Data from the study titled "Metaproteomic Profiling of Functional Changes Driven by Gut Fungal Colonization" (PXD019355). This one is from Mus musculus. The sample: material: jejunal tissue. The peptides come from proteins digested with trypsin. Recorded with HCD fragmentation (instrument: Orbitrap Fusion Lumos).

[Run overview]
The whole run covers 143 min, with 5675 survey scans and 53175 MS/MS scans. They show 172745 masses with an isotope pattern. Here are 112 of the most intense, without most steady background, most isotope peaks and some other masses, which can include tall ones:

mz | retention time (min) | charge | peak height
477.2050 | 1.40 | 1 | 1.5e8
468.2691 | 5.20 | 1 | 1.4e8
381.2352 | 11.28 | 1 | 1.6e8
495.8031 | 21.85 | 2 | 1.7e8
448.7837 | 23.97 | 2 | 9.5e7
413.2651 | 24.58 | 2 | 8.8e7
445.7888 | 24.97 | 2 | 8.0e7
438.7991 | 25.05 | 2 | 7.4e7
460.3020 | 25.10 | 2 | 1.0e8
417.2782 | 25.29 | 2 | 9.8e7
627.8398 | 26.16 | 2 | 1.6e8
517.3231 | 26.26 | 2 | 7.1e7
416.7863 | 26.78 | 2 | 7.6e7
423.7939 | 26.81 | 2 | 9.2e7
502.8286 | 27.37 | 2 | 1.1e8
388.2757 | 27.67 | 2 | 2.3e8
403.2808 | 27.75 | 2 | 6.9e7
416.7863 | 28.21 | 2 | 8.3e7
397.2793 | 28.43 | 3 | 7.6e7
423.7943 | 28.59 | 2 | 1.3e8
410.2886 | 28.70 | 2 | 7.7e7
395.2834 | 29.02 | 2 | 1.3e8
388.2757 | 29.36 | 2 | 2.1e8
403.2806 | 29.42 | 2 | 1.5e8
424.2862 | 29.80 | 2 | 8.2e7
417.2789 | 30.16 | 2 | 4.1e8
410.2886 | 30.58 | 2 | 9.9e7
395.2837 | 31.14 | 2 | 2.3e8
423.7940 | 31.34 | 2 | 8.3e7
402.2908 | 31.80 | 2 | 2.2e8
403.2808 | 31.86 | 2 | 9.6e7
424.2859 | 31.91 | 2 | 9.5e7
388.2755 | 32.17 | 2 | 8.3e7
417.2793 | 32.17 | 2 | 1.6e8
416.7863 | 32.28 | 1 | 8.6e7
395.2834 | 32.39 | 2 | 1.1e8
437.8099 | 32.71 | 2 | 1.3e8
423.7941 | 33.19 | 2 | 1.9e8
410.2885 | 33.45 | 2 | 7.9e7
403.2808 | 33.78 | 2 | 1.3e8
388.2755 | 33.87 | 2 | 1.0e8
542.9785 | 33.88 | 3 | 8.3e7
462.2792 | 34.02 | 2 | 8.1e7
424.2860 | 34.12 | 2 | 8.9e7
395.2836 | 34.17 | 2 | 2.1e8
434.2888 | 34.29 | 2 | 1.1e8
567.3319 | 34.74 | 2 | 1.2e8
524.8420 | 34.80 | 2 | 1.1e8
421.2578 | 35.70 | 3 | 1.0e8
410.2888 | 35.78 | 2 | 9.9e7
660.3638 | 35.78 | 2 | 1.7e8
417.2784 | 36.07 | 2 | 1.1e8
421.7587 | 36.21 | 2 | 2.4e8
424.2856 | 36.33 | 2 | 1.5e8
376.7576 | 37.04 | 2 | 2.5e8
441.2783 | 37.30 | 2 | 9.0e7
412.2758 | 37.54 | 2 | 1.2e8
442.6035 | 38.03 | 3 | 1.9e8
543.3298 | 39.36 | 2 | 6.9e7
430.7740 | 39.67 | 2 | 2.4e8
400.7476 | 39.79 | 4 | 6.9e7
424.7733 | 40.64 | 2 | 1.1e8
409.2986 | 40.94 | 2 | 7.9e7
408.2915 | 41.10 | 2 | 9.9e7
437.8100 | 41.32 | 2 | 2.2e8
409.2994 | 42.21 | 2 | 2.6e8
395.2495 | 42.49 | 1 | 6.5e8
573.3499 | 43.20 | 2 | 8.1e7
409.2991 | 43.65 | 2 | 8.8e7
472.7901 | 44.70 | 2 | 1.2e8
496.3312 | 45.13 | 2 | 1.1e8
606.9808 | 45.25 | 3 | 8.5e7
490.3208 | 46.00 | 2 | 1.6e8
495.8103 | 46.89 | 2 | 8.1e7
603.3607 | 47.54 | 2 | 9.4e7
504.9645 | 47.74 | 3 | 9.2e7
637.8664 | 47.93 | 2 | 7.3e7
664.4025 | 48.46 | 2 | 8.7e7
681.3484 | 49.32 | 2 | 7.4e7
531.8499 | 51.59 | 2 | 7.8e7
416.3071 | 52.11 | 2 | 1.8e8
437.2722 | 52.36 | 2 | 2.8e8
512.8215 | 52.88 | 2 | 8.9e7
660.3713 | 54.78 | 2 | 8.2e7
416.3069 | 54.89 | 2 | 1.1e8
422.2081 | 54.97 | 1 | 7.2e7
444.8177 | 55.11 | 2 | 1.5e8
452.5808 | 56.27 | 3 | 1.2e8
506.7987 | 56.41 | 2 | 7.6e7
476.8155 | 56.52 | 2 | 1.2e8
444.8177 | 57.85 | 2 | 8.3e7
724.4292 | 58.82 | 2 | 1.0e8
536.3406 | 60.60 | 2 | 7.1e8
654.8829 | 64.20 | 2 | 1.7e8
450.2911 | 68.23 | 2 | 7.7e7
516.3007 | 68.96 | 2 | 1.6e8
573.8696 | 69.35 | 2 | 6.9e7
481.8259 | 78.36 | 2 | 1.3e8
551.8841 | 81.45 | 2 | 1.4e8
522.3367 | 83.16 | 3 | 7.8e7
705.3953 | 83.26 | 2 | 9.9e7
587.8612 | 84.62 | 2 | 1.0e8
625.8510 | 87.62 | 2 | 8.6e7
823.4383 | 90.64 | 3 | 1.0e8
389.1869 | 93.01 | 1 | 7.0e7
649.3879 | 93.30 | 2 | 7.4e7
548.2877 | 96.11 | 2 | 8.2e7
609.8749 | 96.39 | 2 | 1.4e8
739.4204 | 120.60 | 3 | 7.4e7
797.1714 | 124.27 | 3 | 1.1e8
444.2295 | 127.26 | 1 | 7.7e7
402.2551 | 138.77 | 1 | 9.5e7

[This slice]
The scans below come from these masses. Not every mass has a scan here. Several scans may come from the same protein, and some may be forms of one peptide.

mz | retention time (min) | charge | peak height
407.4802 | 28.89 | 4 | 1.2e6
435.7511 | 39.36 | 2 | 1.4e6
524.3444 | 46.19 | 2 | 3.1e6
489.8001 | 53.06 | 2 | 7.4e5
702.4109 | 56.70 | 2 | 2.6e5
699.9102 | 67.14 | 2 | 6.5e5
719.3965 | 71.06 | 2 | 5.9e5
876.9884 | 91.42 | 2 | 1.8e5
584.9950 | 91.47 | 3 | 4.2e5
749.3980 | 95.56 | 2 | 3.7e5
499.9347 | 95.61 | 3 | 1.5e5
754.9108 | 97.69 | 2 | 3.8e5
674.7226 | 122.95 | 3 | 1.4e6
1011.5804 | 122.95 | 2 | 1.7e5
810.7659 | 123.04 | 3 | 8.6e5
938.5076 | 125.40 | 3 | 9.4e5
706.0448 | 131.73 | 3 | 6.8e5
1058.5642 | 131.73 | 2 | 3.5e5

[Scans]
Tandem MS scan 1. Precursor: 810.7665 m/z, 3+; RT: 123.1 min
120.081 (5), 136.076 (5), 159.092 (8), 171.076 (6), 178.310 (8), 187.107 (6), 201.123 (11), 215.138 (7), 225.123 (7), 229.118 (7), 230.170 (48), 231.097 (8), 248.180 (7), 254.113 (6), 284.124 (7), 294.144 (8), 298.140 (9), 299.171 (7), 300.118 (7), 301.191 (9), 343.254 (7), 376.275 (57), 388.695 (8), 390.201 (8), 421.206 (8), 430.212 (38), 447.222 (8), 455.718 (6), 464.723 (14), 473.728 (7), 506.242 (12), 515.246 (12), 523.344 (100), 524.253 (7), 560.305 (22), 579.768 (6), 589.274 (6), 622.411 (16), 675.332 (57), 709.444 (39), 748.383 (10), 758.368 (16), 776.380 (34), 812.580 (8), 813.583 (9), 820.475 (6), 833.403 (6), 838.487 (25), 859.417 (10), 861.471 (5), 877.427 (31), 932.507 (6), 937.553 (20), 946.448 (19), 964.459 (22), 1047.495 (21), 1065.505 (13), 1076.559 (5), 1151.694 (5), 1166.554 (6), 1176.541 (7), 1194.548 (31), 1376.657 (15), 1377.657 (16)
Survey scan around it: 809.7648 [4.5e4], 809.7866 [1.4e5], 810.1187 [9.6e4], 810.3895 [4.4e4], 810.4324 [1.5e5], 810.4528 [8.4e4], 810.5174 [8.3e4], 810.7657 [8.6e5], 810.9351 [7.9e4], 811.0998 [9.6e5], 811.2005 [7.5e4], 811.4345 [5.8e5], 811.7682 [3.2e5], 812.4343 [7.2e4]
Fragment annotation:
| m/z | ion |
|---|---|
| 376.28 | y1 +K(tmt) |
| 523.34 | y2 +F |
| 622.41 | y3 +V |
| 709.44 | y4 +S |
| 838.49 | y5 +E |
| 937.55 | y6 +V |
| 390.20 | b1 +(tmt)-C(cam) |
| 447.22 | b2 +G |
| 560.31 | b3 +L |
| 675.33 | b4 +D |
| 776.38 | b5 +T |
| 877.43 | b6 +T |
| 964.46 | b7 +S |
| 1065.51 | b8 +T |
| 1194.55 | b9 +E |
| 820.48 | y5-H2O |
| 758.37 | b5-H2O |
| 859.42 | b6-H2O |
| 946.45 | b7-H2O |
| 1047.50 | b8-H2O |
| 1176.54 | b9-H2O |
| 1376.66 | b11-H2O |
| 748.38 | a5 |
| 1166.55 | a9 |
| 187.11 | int. SV |
| 201.12 | int. LS |
| 229.12 | int. LD |
| 231.10 | int. TE |
| 120.08 | imm. F |
| 230.17 | cleaved tag |
| 1377.66 | b11-H2O M+1 |
Peptide call: (tmt)-C(cam)GLDTTSTELSVVESVFK(tmt)
Reliability: 99%
Lower-ranked matches: none in contention

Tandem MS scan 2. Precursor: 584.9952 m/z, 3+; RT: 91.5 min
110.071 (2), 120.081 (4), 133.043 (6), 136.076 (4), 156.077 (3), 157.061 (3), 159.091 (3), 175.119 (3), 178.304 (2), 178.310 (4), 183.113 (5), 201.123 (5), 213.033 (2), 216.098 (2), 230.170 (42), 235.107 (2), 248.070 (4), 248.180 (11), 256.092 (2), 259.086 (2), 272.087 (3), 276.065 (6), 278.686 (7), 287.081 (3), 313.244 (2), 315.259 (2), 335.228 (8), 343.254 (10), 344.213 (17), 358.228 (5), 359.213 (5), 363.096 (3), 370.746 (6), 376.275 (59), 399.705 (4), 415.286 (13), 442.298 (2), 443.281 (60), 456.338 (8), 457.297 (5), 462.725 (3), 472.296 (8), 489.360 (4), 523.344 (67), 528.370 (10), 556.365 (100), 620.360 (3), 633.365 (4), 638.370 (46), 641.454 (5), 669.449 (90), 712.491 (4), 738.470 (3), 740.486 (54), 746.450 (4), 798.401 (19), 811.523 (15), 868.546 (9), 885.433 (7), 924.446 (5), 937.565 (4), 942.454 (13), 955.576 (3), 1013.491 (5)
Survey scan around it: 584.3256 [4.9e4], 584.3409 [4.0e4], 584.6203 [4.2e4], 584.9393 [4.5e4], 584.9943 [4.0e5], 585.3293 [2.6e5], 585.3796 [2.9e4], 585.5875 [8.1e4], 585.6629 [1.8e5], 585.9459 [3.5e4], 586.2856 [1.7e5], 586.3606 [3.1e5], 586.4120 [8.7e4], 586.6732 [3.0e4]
Fragment annotation:
| m/z | ion |
|---|---|
| 376.28 | y1 +K(tmt) |
| 523.34 | y2 +F |
| 638.37 | y3 +D |
| 798.40 | y4 +C(cam) |
| 399.71 | y4++ |
| 885.43 | y5 +S |
| 942.45 | y6 +G |
| 1013.49 | y7 +A |
| 344.21 | b1 +(tmt)-N |
| 443.28 | b2 +V |
| 556.37 | b3 +L |
| 669.45 | b4 +L |
| 740.49 | b5 +A |
| 811.52 | b6 +A |
| 868.55 | b7 +G |
| 955.58 | b8 +S |
| 620.36 | y3-H2O |
| 924.45 | y6-H2O |
| 462.73 | y6-H2O++ |
| 937.57 | b8-H2O |
| 415.29 | a2 |
| 528.37 | a3 |
| 641.45 | a4 |
| 712.49 | a5 |
| 216.10 | int. AGS |
| 248.07 | int. SC(cam) |
| 276.07 | int. C(cam)D |
| 363.10 | int. SC(cam)D |
| 120.08 | imm. F |
| 133.04 | imm. C(cam) |
| 230.17 | cleaved tag |
Peptide call: (tmt)-NVLLAAGSC(cam)DFK(tmt)
Reliability: 99%
Lower-ranked matches: none in contention

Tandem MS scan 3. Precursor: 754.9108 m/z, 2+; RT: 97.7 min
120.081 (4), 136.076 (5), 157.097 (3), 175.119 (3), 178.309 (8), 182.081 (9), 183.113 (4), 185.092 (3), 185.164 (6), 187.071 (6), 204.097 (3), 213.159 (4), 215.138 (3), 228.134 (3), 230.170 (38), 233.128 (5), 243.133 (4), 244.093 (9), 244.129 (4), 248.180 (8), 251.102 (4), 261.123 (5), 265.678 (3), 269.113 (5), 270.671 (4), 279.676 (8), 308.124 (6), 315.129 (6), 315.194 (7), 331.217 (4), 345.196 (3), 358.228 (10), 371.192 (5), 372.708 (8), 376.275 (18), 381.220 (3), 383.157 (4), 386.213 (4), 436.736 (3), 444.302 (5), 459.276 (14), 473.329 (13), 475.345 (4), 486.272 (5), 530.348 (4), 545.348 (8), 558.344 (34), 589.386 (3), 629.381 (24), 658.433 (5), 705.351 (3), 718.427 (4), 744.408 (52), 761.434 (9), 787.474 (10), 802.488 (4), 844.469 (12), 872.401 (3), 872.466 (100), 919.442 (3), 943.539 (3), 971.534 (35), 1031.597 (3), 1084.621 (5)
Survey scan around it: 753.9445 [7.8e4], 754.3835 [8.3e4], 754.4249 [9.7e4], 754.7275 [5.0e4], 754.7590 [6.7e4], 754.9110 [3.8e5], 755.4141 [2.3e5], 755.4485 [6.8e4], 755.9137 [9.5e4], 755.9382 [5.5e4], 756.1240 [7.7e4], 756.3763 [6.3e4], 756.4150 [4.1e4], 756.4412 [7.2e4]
Fragment annotation:
| m/z | ion |
|---|---|
| 182.08 | y1 +Y |
| 269.11 | y2 +S |
| 358.23 | b1 +(tmt)-Q |
| 459.28 | b2 +T |
| 558.34 | b3 +V |
| 629.38 | b4 +A |
| 744.41 | b5 +D |
| 872.47 | b6 +Q |
| 971.53 | b7 +V |
| 1084.62 | b8 +L |
| 251.10 | y2-H2O |
| 308.12 | y3-H2O |
| 530.35 | a3 |
| 844.47 | a6 |
| 943.54 | a7 |
| 157.10 | int. VG |
| 185.16 | int. VL-CO |
| 187.07 | int. AD |
| 213.16 | int. VL |
| 228.13 | int. QV |
| 244.09 | int. DQ |
| 244.13 | int. VGS |
| 315.13 | int. ADQ |
| 136.08 | imm. Y |
| 230.17 | cleaved tag |
Peptide call: (tmt)-QTVADQVLVGSY
Reliability: 99%
Lower-ranked matches: none in contention

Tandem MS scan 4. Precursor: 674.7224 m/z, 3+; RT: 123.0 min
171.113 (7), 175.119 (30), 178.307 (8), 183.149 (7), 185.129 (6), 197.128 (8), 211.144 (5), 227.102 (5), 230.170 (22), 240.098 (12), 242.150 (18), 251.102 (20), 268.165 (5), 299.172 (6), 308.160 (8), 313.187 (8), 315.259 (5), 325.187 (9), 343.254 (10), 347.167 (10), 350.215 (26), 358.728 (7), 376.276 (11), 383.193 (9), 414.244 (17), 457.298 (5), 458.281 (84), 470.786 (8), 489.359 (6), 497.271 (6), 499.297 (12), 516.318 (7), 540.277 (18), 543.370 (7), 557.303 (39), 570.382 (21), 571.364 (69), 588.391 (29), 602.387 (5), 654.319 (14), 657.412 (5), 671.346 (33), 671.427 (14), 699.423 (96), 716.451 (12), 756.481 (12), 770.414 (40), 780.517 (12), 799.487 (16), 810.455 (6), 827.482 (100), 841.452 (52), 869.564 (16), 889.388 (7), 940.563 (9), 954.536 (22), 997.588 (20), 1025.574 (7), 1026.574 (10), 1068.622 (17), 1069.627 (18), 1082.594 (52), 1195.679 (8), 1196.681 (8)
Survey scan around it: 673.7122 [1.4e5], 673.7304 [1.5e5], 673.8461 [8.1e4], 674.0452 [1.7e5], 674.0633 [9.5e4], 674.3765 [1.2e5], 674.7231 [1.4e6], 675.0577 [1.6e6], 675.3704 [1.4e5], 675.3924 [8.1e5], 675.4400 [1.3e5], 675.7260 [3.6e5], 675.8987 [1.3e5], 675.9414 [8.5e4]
Fragment annotation:
| m/z | ion |
|---|---|
| 175.12 | y1 +R |
| 347.17 | y3 +GD |
| 557.30 | y5 +PL |
| 671.35 | y6 +N |
| 770.41 | y7 +V |
| 841.45 | y8 +A |
| 954.54 | y9 +L |
| 1025.57 | y10 +A |
| 1082.59 | y11 +G |
| 1195.68 | y12 +I |
| 343.25 | b1 +(tmt)-L |
| 458.28 | b2 +D |
| 571.36 | b3 +L |
| 699.42 | b4 +Q |
| 827.48 | b5 +Q |
| 940.56 | b6 +I |
| 997.59 | b7 +G |
| 1068.62 | b8 +A |
| 540.28 | y5-NH3 |
| 654.32 | y6-NH3 |
| 810.46 | b5-NH3 |
| 315.26 | a1 |
| 543.37 | a3 |
| 671.43 | a4 |
| 799.49 | a5 |
| 171.11 | int. IG |
| 183.15 | int. PL-CO |
| 185.13 | int. AL |
| 211.14 | int. PL |
| 242.15 | int. LQ |
| 268.17 | int. PLG |
| 299.17 | int. QIG |
| 313.19 | int. GALA |
| 325.19 | int. NPL |
| 383.19 | int. PLGD |
| 230.17 | cleaved tag |
| 1069.63 | b8 M+1 |
| 1196.68 | y12 M+1 |
Peptide call: (tmt)-LDLQQIGALAVNPLGDR
Reliability: 99%
Lower-ranked matches: none in contention

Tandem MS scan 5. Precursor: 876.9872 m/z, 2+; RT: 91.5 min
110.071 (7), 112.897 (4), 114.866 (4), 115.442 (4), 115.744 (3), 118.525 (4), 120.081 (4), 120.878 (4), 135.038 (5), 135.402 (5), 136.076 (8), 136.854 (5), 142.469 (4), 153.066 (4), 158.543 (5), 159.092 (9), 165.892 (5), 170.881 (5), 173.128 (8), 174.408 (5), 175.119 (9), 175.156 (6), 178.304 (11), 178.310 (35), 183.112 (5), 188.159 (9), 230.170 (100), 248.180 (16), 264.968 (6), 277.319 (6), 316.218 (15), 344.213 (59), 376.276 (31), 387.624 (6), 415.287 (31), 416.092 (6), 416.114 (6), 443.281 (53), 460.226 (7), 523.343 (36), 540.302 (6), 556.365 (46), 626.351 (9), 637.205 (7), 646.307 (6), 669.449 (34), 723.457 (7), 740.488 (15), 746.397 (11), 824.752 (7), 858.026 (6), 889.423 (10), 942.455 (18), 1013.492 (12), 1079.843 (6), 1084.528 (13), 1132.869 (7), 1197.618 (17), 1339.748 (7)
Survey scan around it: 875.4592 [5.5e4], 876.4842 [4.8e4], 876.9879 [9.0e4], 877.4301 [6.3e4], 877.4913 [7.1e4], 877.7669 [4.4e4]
The same neutral mass as scan 2, in a different charge state and at about the same time. Shared peaks include scan 2's b2, b3, b4, b5, y1, y2, y6 and y7.
Fragment annotation:
| m/z | ion |
|---|---|
| 376.28 | y1 +K(tmt) |
| 523.34 | y2 +F |
| 942.46 | y6 |
| 1013.49 | y7 +A |
| 1084.53 | y8 +A |
| 1197.62 | y9 +L |
| 344.21 | b1 +(tmt)-N |
| 443.28 | b2 +V |
| 556.37 | b3 +L |
| 669.45 | b4 +L |
| 740.49 | b5 +A |
| 723.46 | b5-NH3 |
| 316.22 | a1 |
| 415.29 | a2 |
| 120.08 | imm. F |
| 230.17 | cleaved tag |
Peptide call: (tmt)-NVLLAAGSC(cam)DFK(tmt)
Reliability: 99%
Lower-ranked matches: none in contention

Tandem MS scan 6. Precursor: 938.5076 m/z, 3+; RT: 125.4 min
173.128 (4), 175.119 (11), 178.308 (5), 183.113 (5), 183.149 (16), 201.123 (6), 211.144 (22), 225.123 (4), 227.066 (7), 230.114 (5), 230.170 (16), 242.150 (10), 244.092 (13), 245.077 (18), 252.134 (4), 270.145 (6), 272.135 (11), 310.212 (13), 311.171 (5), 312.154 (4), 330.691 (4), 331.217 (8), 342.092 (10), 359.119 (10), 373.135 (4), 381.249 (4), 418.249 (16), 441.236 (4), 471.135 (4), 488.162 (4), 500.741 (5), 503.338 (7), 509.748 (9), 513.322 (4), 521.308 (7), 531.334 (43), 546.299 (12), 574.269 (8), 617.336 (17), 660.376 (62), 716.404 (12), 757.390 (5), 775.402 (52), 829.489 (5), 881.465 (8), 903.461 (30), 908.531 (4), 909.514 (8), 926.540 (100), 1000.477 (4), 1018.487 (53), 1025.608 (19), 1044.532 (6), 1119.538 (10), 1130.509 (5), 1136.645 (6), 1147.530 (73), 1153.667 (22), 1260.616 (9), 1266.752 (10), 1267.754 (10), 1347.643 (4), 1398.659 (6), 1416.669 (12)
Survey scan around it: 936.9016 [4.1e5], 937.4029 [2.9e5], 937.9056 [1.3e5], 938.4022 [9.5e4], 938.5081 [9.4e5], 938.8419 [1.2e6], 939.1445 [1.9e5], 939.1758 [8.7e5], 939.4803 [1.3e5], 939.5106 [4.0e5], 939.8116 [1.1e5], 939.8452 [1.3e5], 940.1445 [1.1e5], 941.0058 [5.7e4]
Fragment annotation:
| m/z | ion |
|---|---|
| 175.12 | y1 +R |
| 546.30 | y5 |
| 617.34 | y6 +A |
| 716.40 | y7 +V |
| 829.49 | y8 +L |
| 926.54 | y9 +P |
| 1025.61 | y10 +V |
| 1153.67 | y11 +Q |
| 1266.75 | y12 +L |
| 331.22 | b1 +(tmt)-T |
| 418.25 | b2 +S |
| 531.33 | b3 +I |
| 660.38 | b4 +E |
| 775.40 | b5 +D |
| 903.46 | b6 +Q |
| 1018.49 | b7 +D |
| 1147.53 | b8 +E |
| 1260.62 | b9 +L |
| 1347.64 | b10 +S |
| 272.14 | y2-NH3 |
| 908.53 | y9-H2O |
| 909.51 | y9-NH3 |
| 1136.65 | y11-NH3 |
| 513.32 | b3-H2O |
| 757.39 | b5-H2O |
| 1000.48 | b7-H2O |
| 1130.51 | b8-NH3 |
| 1416.67 | b11-H2O |
| 503.34 | a3 |
| 1119.54 | a8 |
| 173.13 | int. SI-CO |
| 183.11 | int. SI-H2O |
| 183.15 | int. PL-CO |
| 201.12 | int. SI |
| 211.14 | int. PL |
| 227.07 | int. ED-H2O |
| 230.11 | int. AGT |
| 242.15 | int. LQ |
| 244.09 | int. DQ |
| 245.08 | int. ED |
| 310.21 | int. VPL |
| 359.12 | int. DQD |
| 373.14 | int. EDQ |
| 381.25 | int. PLVA |
| 488.16 | int. EDQD |
| 230.17 | cleaved tag |
| 1267.75 | y12 M+1 |
Peptide call: (tmt)-TSIEDQDELSSLLQVPLVAGTVNR
Reliability: 99%
Lower-ranked matches: none in contention

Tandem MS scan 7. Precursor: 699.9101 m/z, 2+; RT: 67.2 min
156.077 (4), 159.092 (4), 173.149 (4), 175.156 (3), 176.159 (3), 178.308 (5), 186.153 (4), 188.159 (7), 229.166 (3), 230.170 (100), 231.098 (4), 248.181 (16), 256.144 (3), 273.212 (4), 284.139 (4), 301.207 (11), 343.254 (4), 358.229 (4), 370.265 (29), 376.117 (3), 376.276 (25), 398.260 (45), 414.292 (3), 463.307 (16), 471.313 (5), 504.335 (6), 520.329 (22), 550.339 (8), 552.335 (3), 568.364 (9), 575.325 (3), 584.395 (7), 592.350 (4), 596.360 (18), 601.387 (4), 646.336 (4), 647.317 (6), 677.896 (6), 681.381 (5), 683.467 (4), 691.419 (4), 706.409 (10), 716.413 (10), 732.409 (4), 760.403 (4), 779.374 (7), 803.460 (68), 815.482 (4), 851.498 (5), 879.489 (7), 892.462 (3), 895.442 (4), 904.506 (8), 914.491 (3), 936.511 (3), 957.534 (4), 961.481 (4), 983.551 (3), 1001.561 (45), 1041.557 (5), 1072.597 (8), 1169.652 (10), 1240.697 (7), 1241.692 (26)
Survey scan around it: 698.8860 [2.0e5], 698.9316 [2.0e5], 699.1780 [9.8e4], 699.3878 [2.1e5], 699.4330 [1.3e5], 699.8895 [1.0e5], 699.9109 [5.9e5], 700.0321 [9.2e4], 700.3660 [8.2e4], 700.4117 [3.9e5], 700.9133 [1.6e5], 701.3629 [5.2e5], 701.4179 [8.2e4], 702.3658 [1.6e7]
Fragment annotation:
| m/z | ion |
|---|---|
| 376.28 | y1 +K(tmt) |
| 463.31 | y2 +S |
| 520.33 | y3 +G |
| 706.41 | y4 +W |
| 803.46 | y5 +P |
| 904.51 | y6 +T |
| 1001.56 | y7 +P |
| 1072.60 | y8 +A |
| 398.26 | b2 +(tmt)-PA |
| 596.36 | b4 +PT |
| 879.49 | b6 +PW |
| 936.51 | b7 +G |
| 983.55 | y7-H2O |
| 370.27 | a2 |
| 568.36 | a4 |
| 851.50 | a6 |
| 256.14 | int. PW-CO |
| 284.14 | int. PW |
| 159.09 | imm. W |
| 230.17 | cleaved tag |
Peptide call: (tmt)-PAPTPWGSK(tmt)
Reliability: 99%
Lower-ranked matches: none in contention

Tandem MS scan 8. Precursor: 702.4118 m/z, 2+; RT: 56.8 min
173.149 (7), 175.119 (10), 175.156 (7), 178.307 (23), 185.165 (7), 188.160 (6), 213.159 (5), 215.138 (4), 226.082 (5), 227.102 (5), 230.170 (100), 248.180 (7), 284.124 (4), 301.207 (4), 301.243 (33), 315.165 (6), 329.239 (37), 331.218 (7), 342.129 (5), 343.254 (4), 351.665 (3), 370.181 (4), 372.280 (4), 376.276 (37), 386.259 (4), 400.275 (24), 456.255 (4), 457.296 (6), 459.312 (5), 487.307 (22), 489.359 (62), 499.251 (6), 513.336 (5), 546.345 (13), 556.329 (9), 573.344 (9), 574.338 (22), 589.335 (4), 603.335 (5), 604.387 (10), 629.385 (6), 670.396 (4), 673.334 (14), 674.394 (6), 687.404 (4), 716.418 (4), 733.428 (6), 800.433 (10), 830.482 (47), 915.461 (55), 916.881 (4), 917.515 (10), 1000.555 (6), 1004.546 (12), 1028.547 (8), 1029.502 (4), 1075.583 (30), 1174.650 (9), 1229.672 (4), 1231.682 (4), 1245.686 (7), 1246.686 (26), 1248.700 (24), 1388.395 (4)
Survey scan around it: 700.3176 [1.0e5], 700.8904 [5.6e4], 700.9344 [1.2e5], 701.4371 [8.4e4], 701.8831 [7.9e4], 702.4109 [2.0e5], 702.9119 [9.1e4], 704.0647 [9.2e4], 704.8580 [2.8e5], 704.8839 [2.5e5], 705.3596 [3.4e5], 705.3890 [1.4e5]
Fragment annotation:
| m/z | ion |
|---|---|
| 376.28 | y1 +K(tmt) |
| 489.36 | y2 +L |
| 604.39 | y3 +D |
| 733.43 | y4 +E |
| 830.48 | y5 +P |
| 917.52 | y6 +S |
| 1004.55 | y7 +S |
| 1075.58 | y8 +A |
| 329.24 | b1 +(tmt)-V |
| 400.28 | b2 +A |
| 487.31 | b3 +S |
| 574.34 | b4 +S |
| 800.43 | b6 +PE |
| 915.46 | b7 +D |
| 1028.55 | b8 +L |
| 556.33 | b4-H2O |
| 301.24 | a1 |
| 372.28 | a2 |
| 459.31 | a3 |
| 546.35 | a4 |
| 1000.56 | a8 |
| 227.10 | int. PE |
| 342.13 | int. PED |
| 230.17 | cleaved tag |
Peptide call: (tmt)-VASSPEDLK(tmt)
Reliability: 99%
Lower-ranked matches: none in contention

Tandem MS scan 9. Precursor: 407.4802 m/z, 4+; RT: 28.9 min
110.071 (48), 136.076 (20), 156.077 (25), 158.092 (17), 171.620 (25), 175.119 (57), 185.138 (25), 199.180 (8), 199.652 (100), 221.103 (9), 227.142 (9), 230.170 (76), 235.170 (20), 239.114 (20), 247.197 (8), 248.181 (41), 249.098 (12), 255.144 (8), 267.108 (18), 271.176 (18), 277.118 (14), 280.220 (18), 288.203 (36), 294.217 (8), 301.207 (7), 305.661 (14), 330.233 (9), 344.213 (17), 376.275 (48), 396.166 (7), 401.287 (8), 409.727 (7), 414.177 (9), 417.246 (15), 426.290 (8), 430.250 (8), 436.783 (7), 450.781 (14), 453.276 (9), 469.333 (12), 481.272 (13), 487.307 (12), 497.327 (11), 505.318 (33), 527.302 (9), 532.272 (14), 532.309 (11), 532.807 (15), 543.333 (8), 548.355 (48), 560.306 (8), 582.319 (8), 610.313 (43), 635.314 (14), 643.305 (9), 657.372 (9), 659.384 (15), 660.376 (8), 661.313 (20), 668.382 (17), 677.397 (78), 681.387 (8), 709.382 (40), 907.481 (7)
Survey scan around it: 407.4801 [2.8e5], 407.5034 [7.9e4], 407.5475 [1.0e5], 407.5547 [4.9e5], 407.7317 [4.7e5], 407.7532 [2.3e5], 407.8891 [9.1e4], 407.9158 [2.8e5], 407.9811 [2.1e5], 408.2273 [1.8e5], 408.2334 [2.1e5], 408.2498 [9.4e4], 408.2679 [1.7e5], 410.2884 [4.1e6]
Fragment annotation:
| m/z | ion |
|---|---|
| 376.28 | y1 +K(tmt) |
| 505.32 | y2 +E |
| 668.38 | y3 +Y |
| 344.21 | b1 +(tmt)-N |
| 481.27 | b2 +H |
| 610.31 | b3 +E |
| 305.66 | b3++ |
| 709.38 | b4 +V |
| 487.31 | y2-H2O |
| 453.28 | a2 |
| 582.32 | a3 |
| 681.39 | a4 |
| 110.07 | imm. H |
| 136.08 | imm. Y |
| 230.17 | cleaved tag |
Peptide call: (tmt)-NHEVHIYEK(tmt)
Reliability: 99%
Lower-ranked matches: none in contention

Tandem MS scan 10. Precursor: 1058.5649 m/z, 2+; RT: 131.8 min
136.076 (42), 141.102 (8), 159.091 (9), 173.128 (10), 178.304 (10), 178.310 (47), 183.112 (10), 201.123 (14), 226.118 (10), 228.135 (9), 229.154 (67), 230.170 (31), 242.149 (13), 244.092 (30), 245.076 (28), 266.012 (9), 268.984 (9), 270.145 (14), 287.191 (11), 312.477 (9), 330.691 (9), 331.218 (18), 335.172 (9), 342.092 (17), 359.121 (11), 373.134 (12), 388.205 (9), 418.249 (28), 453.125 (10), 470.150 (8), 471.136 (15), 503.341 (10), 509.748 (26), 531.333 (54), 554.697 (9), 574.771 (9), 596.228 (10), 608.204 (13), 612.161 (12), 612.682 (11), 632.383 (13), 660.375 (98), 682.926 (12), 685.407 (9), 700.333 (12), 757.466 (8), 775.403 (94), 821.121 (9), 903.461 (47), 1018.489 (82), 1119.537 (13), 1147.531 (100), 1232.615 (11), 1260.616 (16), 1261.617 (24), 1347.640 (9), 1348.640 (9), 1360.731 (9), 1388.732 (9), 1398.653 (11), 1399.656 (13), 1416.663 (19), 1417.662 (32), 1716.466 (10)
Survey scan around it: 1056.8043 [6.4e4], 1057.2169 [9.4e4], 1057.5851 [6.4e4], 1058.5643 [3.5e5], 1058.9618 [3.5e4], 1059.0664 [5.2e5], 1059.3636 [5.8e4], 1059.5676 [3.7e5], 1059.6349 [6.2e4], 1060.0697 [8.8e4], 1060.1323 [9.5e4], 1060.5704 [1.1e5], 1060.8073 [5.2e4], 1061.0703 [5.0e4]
Relative to scan 6, this peptide measures about 697.39 Da lighter. Recurring here: scan 6's b3, b4, b5, b6, b7, b8, b9 and b10. Moved by the same mass: that scan's y9 to 229.15 (y2 here).
Fragment annotation:
| m/z | ion |
|---|---|
| 229.15 | y2 +PL |
| 331.22 | b1 +(tmt)-T |
| 418.25 | b2 +S |
| 531.33 | b3 +I |
| 660.38 | b4 +E |
| 775.40 | b5 +D |
| 903.46 | b6 +Q |
| 1018.49 | b7 +D |
| 1147.53 | b8 +E |
| 1260.62 | b9 +L |
| 1347.64 | b10 +S |
| 1416.66 | b11-H2O |
| 1417.66 | b11-NH3 |
| 503.34 | a3 |
| 632.38 | a4 |
| 1119.54 | a8 |
| 1232.62 | a9 |
| 173.13 | int. SI-CO |
| 183.11 | int. SI-H2O |
| 201.12 | int. SI |
| 228.14 | int. QV |
| 242.15 | int. LQ |
| 244.09 | int. DQ |
| 245.08 | int. ED |
| 359.12 | int. DQD |
| 373.13 | int. EDQ |
| 230.17 | cleaved tag |
| 1261.62 | b9 M+1 |
| 1348.64 | b10 M+1 |
Peptide call: (tmt)-TSIEDQDELSSLLQVPL
Reliability: 99%
Lower-ranked matches: none in contention

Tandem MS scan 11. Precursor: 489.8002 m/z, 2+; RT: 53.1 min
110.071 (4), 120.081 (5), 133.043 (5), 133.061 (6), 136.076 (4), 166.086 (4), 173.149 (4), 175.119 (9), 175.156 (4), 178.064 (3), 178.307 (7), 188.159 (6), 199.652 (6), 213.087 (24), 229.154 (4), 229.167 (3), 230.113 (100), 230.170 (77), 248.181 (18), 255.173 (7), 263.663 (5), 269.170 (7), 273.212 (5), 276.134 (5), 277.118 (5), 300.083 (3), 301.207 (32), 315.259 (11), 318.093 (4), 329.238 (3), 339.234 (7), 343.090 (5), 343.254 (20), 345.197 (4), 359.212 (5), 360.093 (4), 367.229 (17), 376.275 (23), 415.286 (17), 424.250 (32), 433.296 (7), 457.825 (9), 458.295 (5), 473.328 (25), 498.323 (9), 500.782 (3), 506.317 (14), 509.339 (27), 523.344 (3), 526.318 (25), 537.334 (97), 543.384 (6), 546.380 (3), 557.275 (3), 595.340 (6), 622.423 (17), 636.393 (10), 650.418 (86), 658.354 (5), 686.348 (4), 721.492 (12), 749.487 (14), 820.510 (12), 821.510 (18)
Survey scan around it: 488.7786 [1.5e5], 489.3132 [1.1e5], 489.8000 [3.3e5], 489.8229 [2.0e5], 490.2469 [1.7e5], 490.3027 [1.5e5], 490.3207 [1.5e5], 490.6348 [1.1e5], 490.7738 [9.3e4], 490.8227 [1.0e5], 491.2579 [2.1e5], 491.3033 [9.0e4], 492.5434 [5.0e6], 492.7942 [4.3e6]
Fragment annotation:
| m/z | ion |
|---|---|
| 133.06 | y1 +N |
| 230.11 | y2 +P |
| 367.23 | b1 +(tmt)-H |
| 424.25 | b2 +G |
| 537.33 | b3 +L |
| 650.42 | b4 +L |
| 749.49 | b5 +V |
| 213.09 | y2-NH3 |
| 595.34 | y6-NH3 |
| 339.23 | a1 |
| 509.34 | a3 |
| 622.42 | a4 |
| 721.49 | a5 |
| 110.07 | imm. H |
| 230.17 | cleaved tag |
Peptide call: (tmt)-HGLLVPN
Reliability: 98%
Lower-ranked matches: none in contention

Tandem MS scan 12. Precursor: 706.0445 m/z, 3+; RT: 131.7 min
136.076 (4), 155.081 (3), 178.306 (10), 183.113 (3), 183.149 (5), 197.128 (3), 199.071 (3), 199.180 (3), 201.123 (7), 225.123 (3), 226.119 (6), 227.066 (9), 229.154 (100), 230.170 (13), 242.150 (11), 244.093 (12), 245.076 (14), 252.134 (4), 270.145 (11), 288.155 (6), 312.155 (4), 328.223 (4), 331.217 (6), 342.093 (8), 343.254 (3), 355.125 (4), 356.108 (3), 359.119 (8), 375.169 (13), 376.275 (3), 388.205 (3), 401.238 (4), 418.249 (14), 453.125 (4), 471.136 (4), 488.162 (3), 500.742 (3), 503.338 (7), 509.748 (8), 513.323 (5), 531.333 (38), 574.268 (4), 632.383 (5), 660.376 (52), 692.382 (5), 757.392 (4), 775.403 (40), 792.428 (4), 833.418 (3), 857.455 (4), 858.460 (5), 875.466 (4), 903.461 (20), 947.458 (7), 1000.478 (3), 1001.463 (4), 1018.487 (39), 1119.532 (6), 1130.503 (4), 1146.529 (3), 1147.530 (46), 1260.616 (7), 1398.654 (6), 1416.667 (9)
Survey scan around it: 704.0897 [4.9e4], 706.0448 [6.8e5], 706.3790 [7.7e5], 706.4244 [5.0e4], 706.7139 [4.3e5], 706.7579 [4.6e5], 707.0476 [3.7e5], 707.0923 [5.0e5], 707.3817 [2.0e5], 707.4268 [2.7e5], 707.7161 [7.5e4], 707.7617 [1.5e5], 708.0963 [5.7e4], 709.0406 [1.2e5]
The same neutral mass as scan 10, in a different charge state and at about the same time. Recurring here: scan 10's b3, b4, b5, b6, b7, b8, b9 and y2.
Fragment annotation:
| m/z | ion |
|---|---|
| 229.15 | y2 +PL |
| 328.22 | y3 +V |
| 331.22 | b1 +(tmt)-T |
| 418.25 | b2 +S |
| 531.33 | b3 +I |
| 660.38 | b4 +E |
| 775.40 | b5 +D |
| 903.46 | b6 +Q |
| 1018.49 | b7 +D |
| 1147.53 | b8 +E |
| 1260.62 | b9 +L |
| 513.32 | b3-H2O |
| 757.39 | b5-H2O |
| 1000.48 | b7-H2O |
| 1001.46 | b7-NH3 |
| 1130.50 | b8-NH3 |
| 1416.67 | b11-H2O |
| 503.34 | a3 |
| 632.38 | a4 |
| 875.47 | a6 |
| 1119.53 | a8 |
| 183.11 | int. SI-H2O |
| 197.13 | int. VP |
| 201.12 | int. SI |
| 227.07 | int. ED-H2O |
| 242.15 | int. LQ |
| 244.09 | int. DQ |
| 245.08 | int. ED |
| 270.15 | int. LSS-H2O |
| 288.16 | int. LSS |
| 359.12 | int. DQD |
| 401.24 | int. LSSL |
| 488.16 | int. EDQD |
| 230.17 | cleaved tag |
Peptide call: (tmt)-TSIEDQDELSSLLQVPL
Reliability: 99%
Lower-ranked matches: none in contention

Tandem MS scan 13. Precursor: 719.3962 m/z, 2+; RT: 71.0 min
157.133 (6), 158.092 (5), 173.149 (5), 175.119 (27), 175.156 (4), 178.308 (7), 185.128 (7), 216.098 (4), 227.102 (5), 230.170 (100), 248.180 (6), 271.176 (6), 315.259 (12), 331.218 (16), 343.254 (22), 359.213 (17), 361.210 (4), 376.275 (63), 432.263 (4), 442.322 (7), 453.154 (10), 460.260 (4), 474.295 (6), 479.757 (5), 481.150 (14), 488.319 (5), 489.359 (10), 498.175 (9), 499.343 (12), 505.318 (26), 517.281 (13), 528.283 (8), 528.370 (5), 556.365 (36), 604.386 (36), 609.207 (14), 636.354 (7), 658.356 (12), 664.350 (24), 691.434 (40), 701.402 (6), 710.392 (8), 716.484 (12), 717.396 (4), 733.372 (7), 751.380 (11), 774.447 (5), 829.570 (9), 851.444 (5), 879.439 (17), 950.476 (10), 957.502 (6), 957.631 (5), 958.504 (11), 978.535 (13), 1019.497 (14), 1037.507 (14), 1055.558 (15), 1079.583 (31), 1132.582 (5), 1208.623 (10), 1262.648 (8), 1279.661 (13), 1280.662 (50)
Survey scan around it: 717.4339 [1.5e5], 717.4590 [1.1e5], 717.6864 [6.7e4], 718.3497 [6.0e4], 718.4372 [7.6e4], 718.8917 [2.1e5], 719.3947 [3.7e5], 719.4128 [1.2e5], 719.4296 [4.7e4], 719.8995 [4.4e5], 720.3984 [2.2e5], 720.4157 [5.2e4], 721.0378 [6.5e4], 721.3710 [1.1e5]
Fragment annotation:
| m/z | ion |
|---|---|
| 175.12 | y1 +R |
| 488.32 | y4 +SLL |
| 774.45 | y7 +SQA |
| 978.54 | y9 +GF |
| 1079.58 | y10 +T |
| 359.21 | b1 +(tmt)-E |
| 460.26 | b2 +T |
| 517.28 | b3 +G |
| 664.35 | b4 +F |
| 751.38 | b5 +S |
| 879.44 | b6 +Q |
| 950.48 | b7 +A |
| 1037.51 | b8 +S |
| 158.09 | y1-NH3 |
| 271.18 | y2-NH3 |
| 733.37 | b5-H2O |
| 1019.50 | b8-H2O |
| 1132.58 | b9-H2O |
| 331.22 | a1 |
| 432.26 | a2 |
| 636.35 | a4 |
| 851.44 | a6 |
| 710.39 | parent-H2O++ |
| 230.17 | cleaved tag |
Peptide call: (tmt)-ETGFSQASLLR
Reliability: 99%
Lower-ranked matches: none in contention

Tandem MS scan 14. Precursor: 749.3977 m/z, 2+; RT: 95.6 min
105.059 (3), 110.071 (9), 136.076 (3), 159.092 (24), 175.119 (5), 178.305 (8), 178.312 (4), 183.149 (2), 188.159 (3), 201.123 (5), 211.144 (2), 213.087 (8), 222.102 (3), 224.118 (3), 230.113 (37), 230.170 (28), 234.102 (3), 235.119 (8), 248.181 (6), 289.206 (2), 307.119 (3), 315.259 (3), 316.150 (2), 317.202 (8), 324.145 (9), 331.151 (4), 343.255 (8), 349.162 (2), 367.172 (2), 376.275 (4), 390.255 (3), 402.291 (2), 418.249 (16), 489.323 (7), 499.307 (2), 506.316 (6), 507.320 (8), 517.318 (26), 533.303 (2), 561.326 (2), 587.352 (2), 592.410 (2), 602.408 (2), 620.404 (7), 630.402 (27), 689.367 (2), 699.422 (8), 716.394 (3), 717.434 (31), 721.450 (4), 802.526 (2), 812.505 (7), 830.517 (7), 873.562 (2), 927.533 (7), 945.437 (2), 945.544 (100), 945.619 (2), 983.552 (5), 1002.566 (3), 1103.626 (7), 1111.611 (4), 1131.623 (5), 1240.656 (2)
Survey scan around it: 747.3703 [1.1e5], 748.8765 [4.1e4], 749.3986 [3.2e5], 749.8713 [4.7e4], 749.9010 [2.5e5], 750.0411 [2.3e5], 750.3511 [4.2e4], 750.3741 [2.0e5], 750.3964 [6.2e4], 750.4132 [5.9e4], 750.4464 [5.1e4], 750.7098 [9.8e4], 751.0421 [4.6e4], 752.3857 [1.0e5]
Fragment annotation:
| m/z | ion |
|---|---|
| 230.11 | y2 +PN |
| 367.17 | y3 +H |
| 317.20 | b1 +(tmt)-S |
| 418.25 | b2 +T |
| 517.32 | b3 +V |
| 630.40 | b4 +L |
| 717.43 | b5 +S |
| 830.52 | b6 +L |
| 945.54 | b7 +D |
| 1131.62 | b8 +W |
| 213.09 | y2-NH3 |
| 349.16 | y3-H2O |
| 499.31 | b3-H2O |
| 699.42 | b5-H2O |
| 812.51 | b6-H2O |
| 927.53 | b7-H2O |
| 289.21 | a1 |
| 390.26 | a2 |
| 489.32 | a3 |
| 602.41 | a4 |
| 802.53 | a6 |
| 1103.63 | a8 |
| 201.12 | int. TV |
| 235.12 | int. HP |
| 316.15 | int. SLD |
| 324.15 | int. WH |
| 110.07 | imm. H |
| 159.09 | imm. W |
| 230.17 | cleaved tag |
Peptide call: (tmt)-STVLSLDWHPN
Reliability: 99%
Lower-ranked matches: none in contention

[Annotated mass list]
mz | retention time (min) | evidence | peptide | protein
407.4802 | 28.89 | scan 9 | (tmt)-NHEVHIYEK(tmt) | Arpc1b
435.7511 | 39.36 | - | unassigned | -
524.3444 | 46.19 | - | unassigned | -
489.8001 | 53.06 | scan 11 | (tmt)-HGLLVPN | Eif6
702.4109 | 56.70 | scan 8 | (tmt)-VASSPEDLK(tmt) | Mrps27
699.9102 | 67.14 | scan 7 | (tmt)-PAPTPWGSK(tmt) | Arpc1b
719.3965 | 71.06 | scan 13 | (tmt)-ETGFSQASLLR | Chp2
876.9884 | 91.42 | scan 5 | (tmt)-NVLLAAGSC(cam)DFK(tmt) | Arpc1b (or a close relative)
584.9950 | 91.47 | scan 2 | (tmt)-NVLLAAGSC(cam)DFK(tmt) | Arpc1b (or a close relative)
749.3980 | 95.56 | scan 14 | (tmt)-STVLSLDWHPN | Arpc1b (or a close relative)
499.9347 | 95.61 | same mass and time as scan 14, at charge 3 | (tmt)-STVLSLDWHPN | Arpc1b (or a close relative)
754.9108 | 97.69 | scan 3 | (tmt)-QTVADQVLVGSY | Eif6
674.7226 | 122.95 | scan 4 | (tmt)-LDLQQIGALAVNPLGDR | Chp2
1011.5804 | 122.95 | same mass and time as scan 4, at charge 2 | (tmt)-LDLQQIGALAVNPLGDR | Chp2
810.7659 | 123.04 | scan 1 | (tmt)-C(cam)GLDTTSTELSVVESVFK(tmt) | Eif6
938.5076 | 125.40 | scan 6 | (tmt)-TSIEDQDELSSLLQVPLVAGTVNR | Eif6
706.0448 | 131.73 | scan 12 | (tmt)-TSIEDQDELSSLLQVPL | Eif6
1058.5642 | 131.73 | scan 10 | (tmt)-TSIEDQDELSSLLQVPL | Eif6

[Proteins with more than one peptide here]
- Scans 1, 3, 6, 10, 11 and 12: 5 peptides of Eukaryotic translation initiation factor 6 (Eif6, O55135). These scans cover residues 68-74, 140-151, 165-188 and 206-223 of its 245 residues.
- Scans 2, 5, 7, 9 and 14: 4 peptides of Actin-related protein 2/3 complex subunit 1B (Arpc1b, Q9WV32). These scans cover residues 29-37, 143-165 and 180-188 of its 372 residues. 2 of the peptides could also come from a close relative.
- Scans 4 and 13: 2 peptides of Calcineurin B homologous protein 2 (Chp2, Q9D869). These scans cover residues 20-30 and 49-65 of its 196 residues.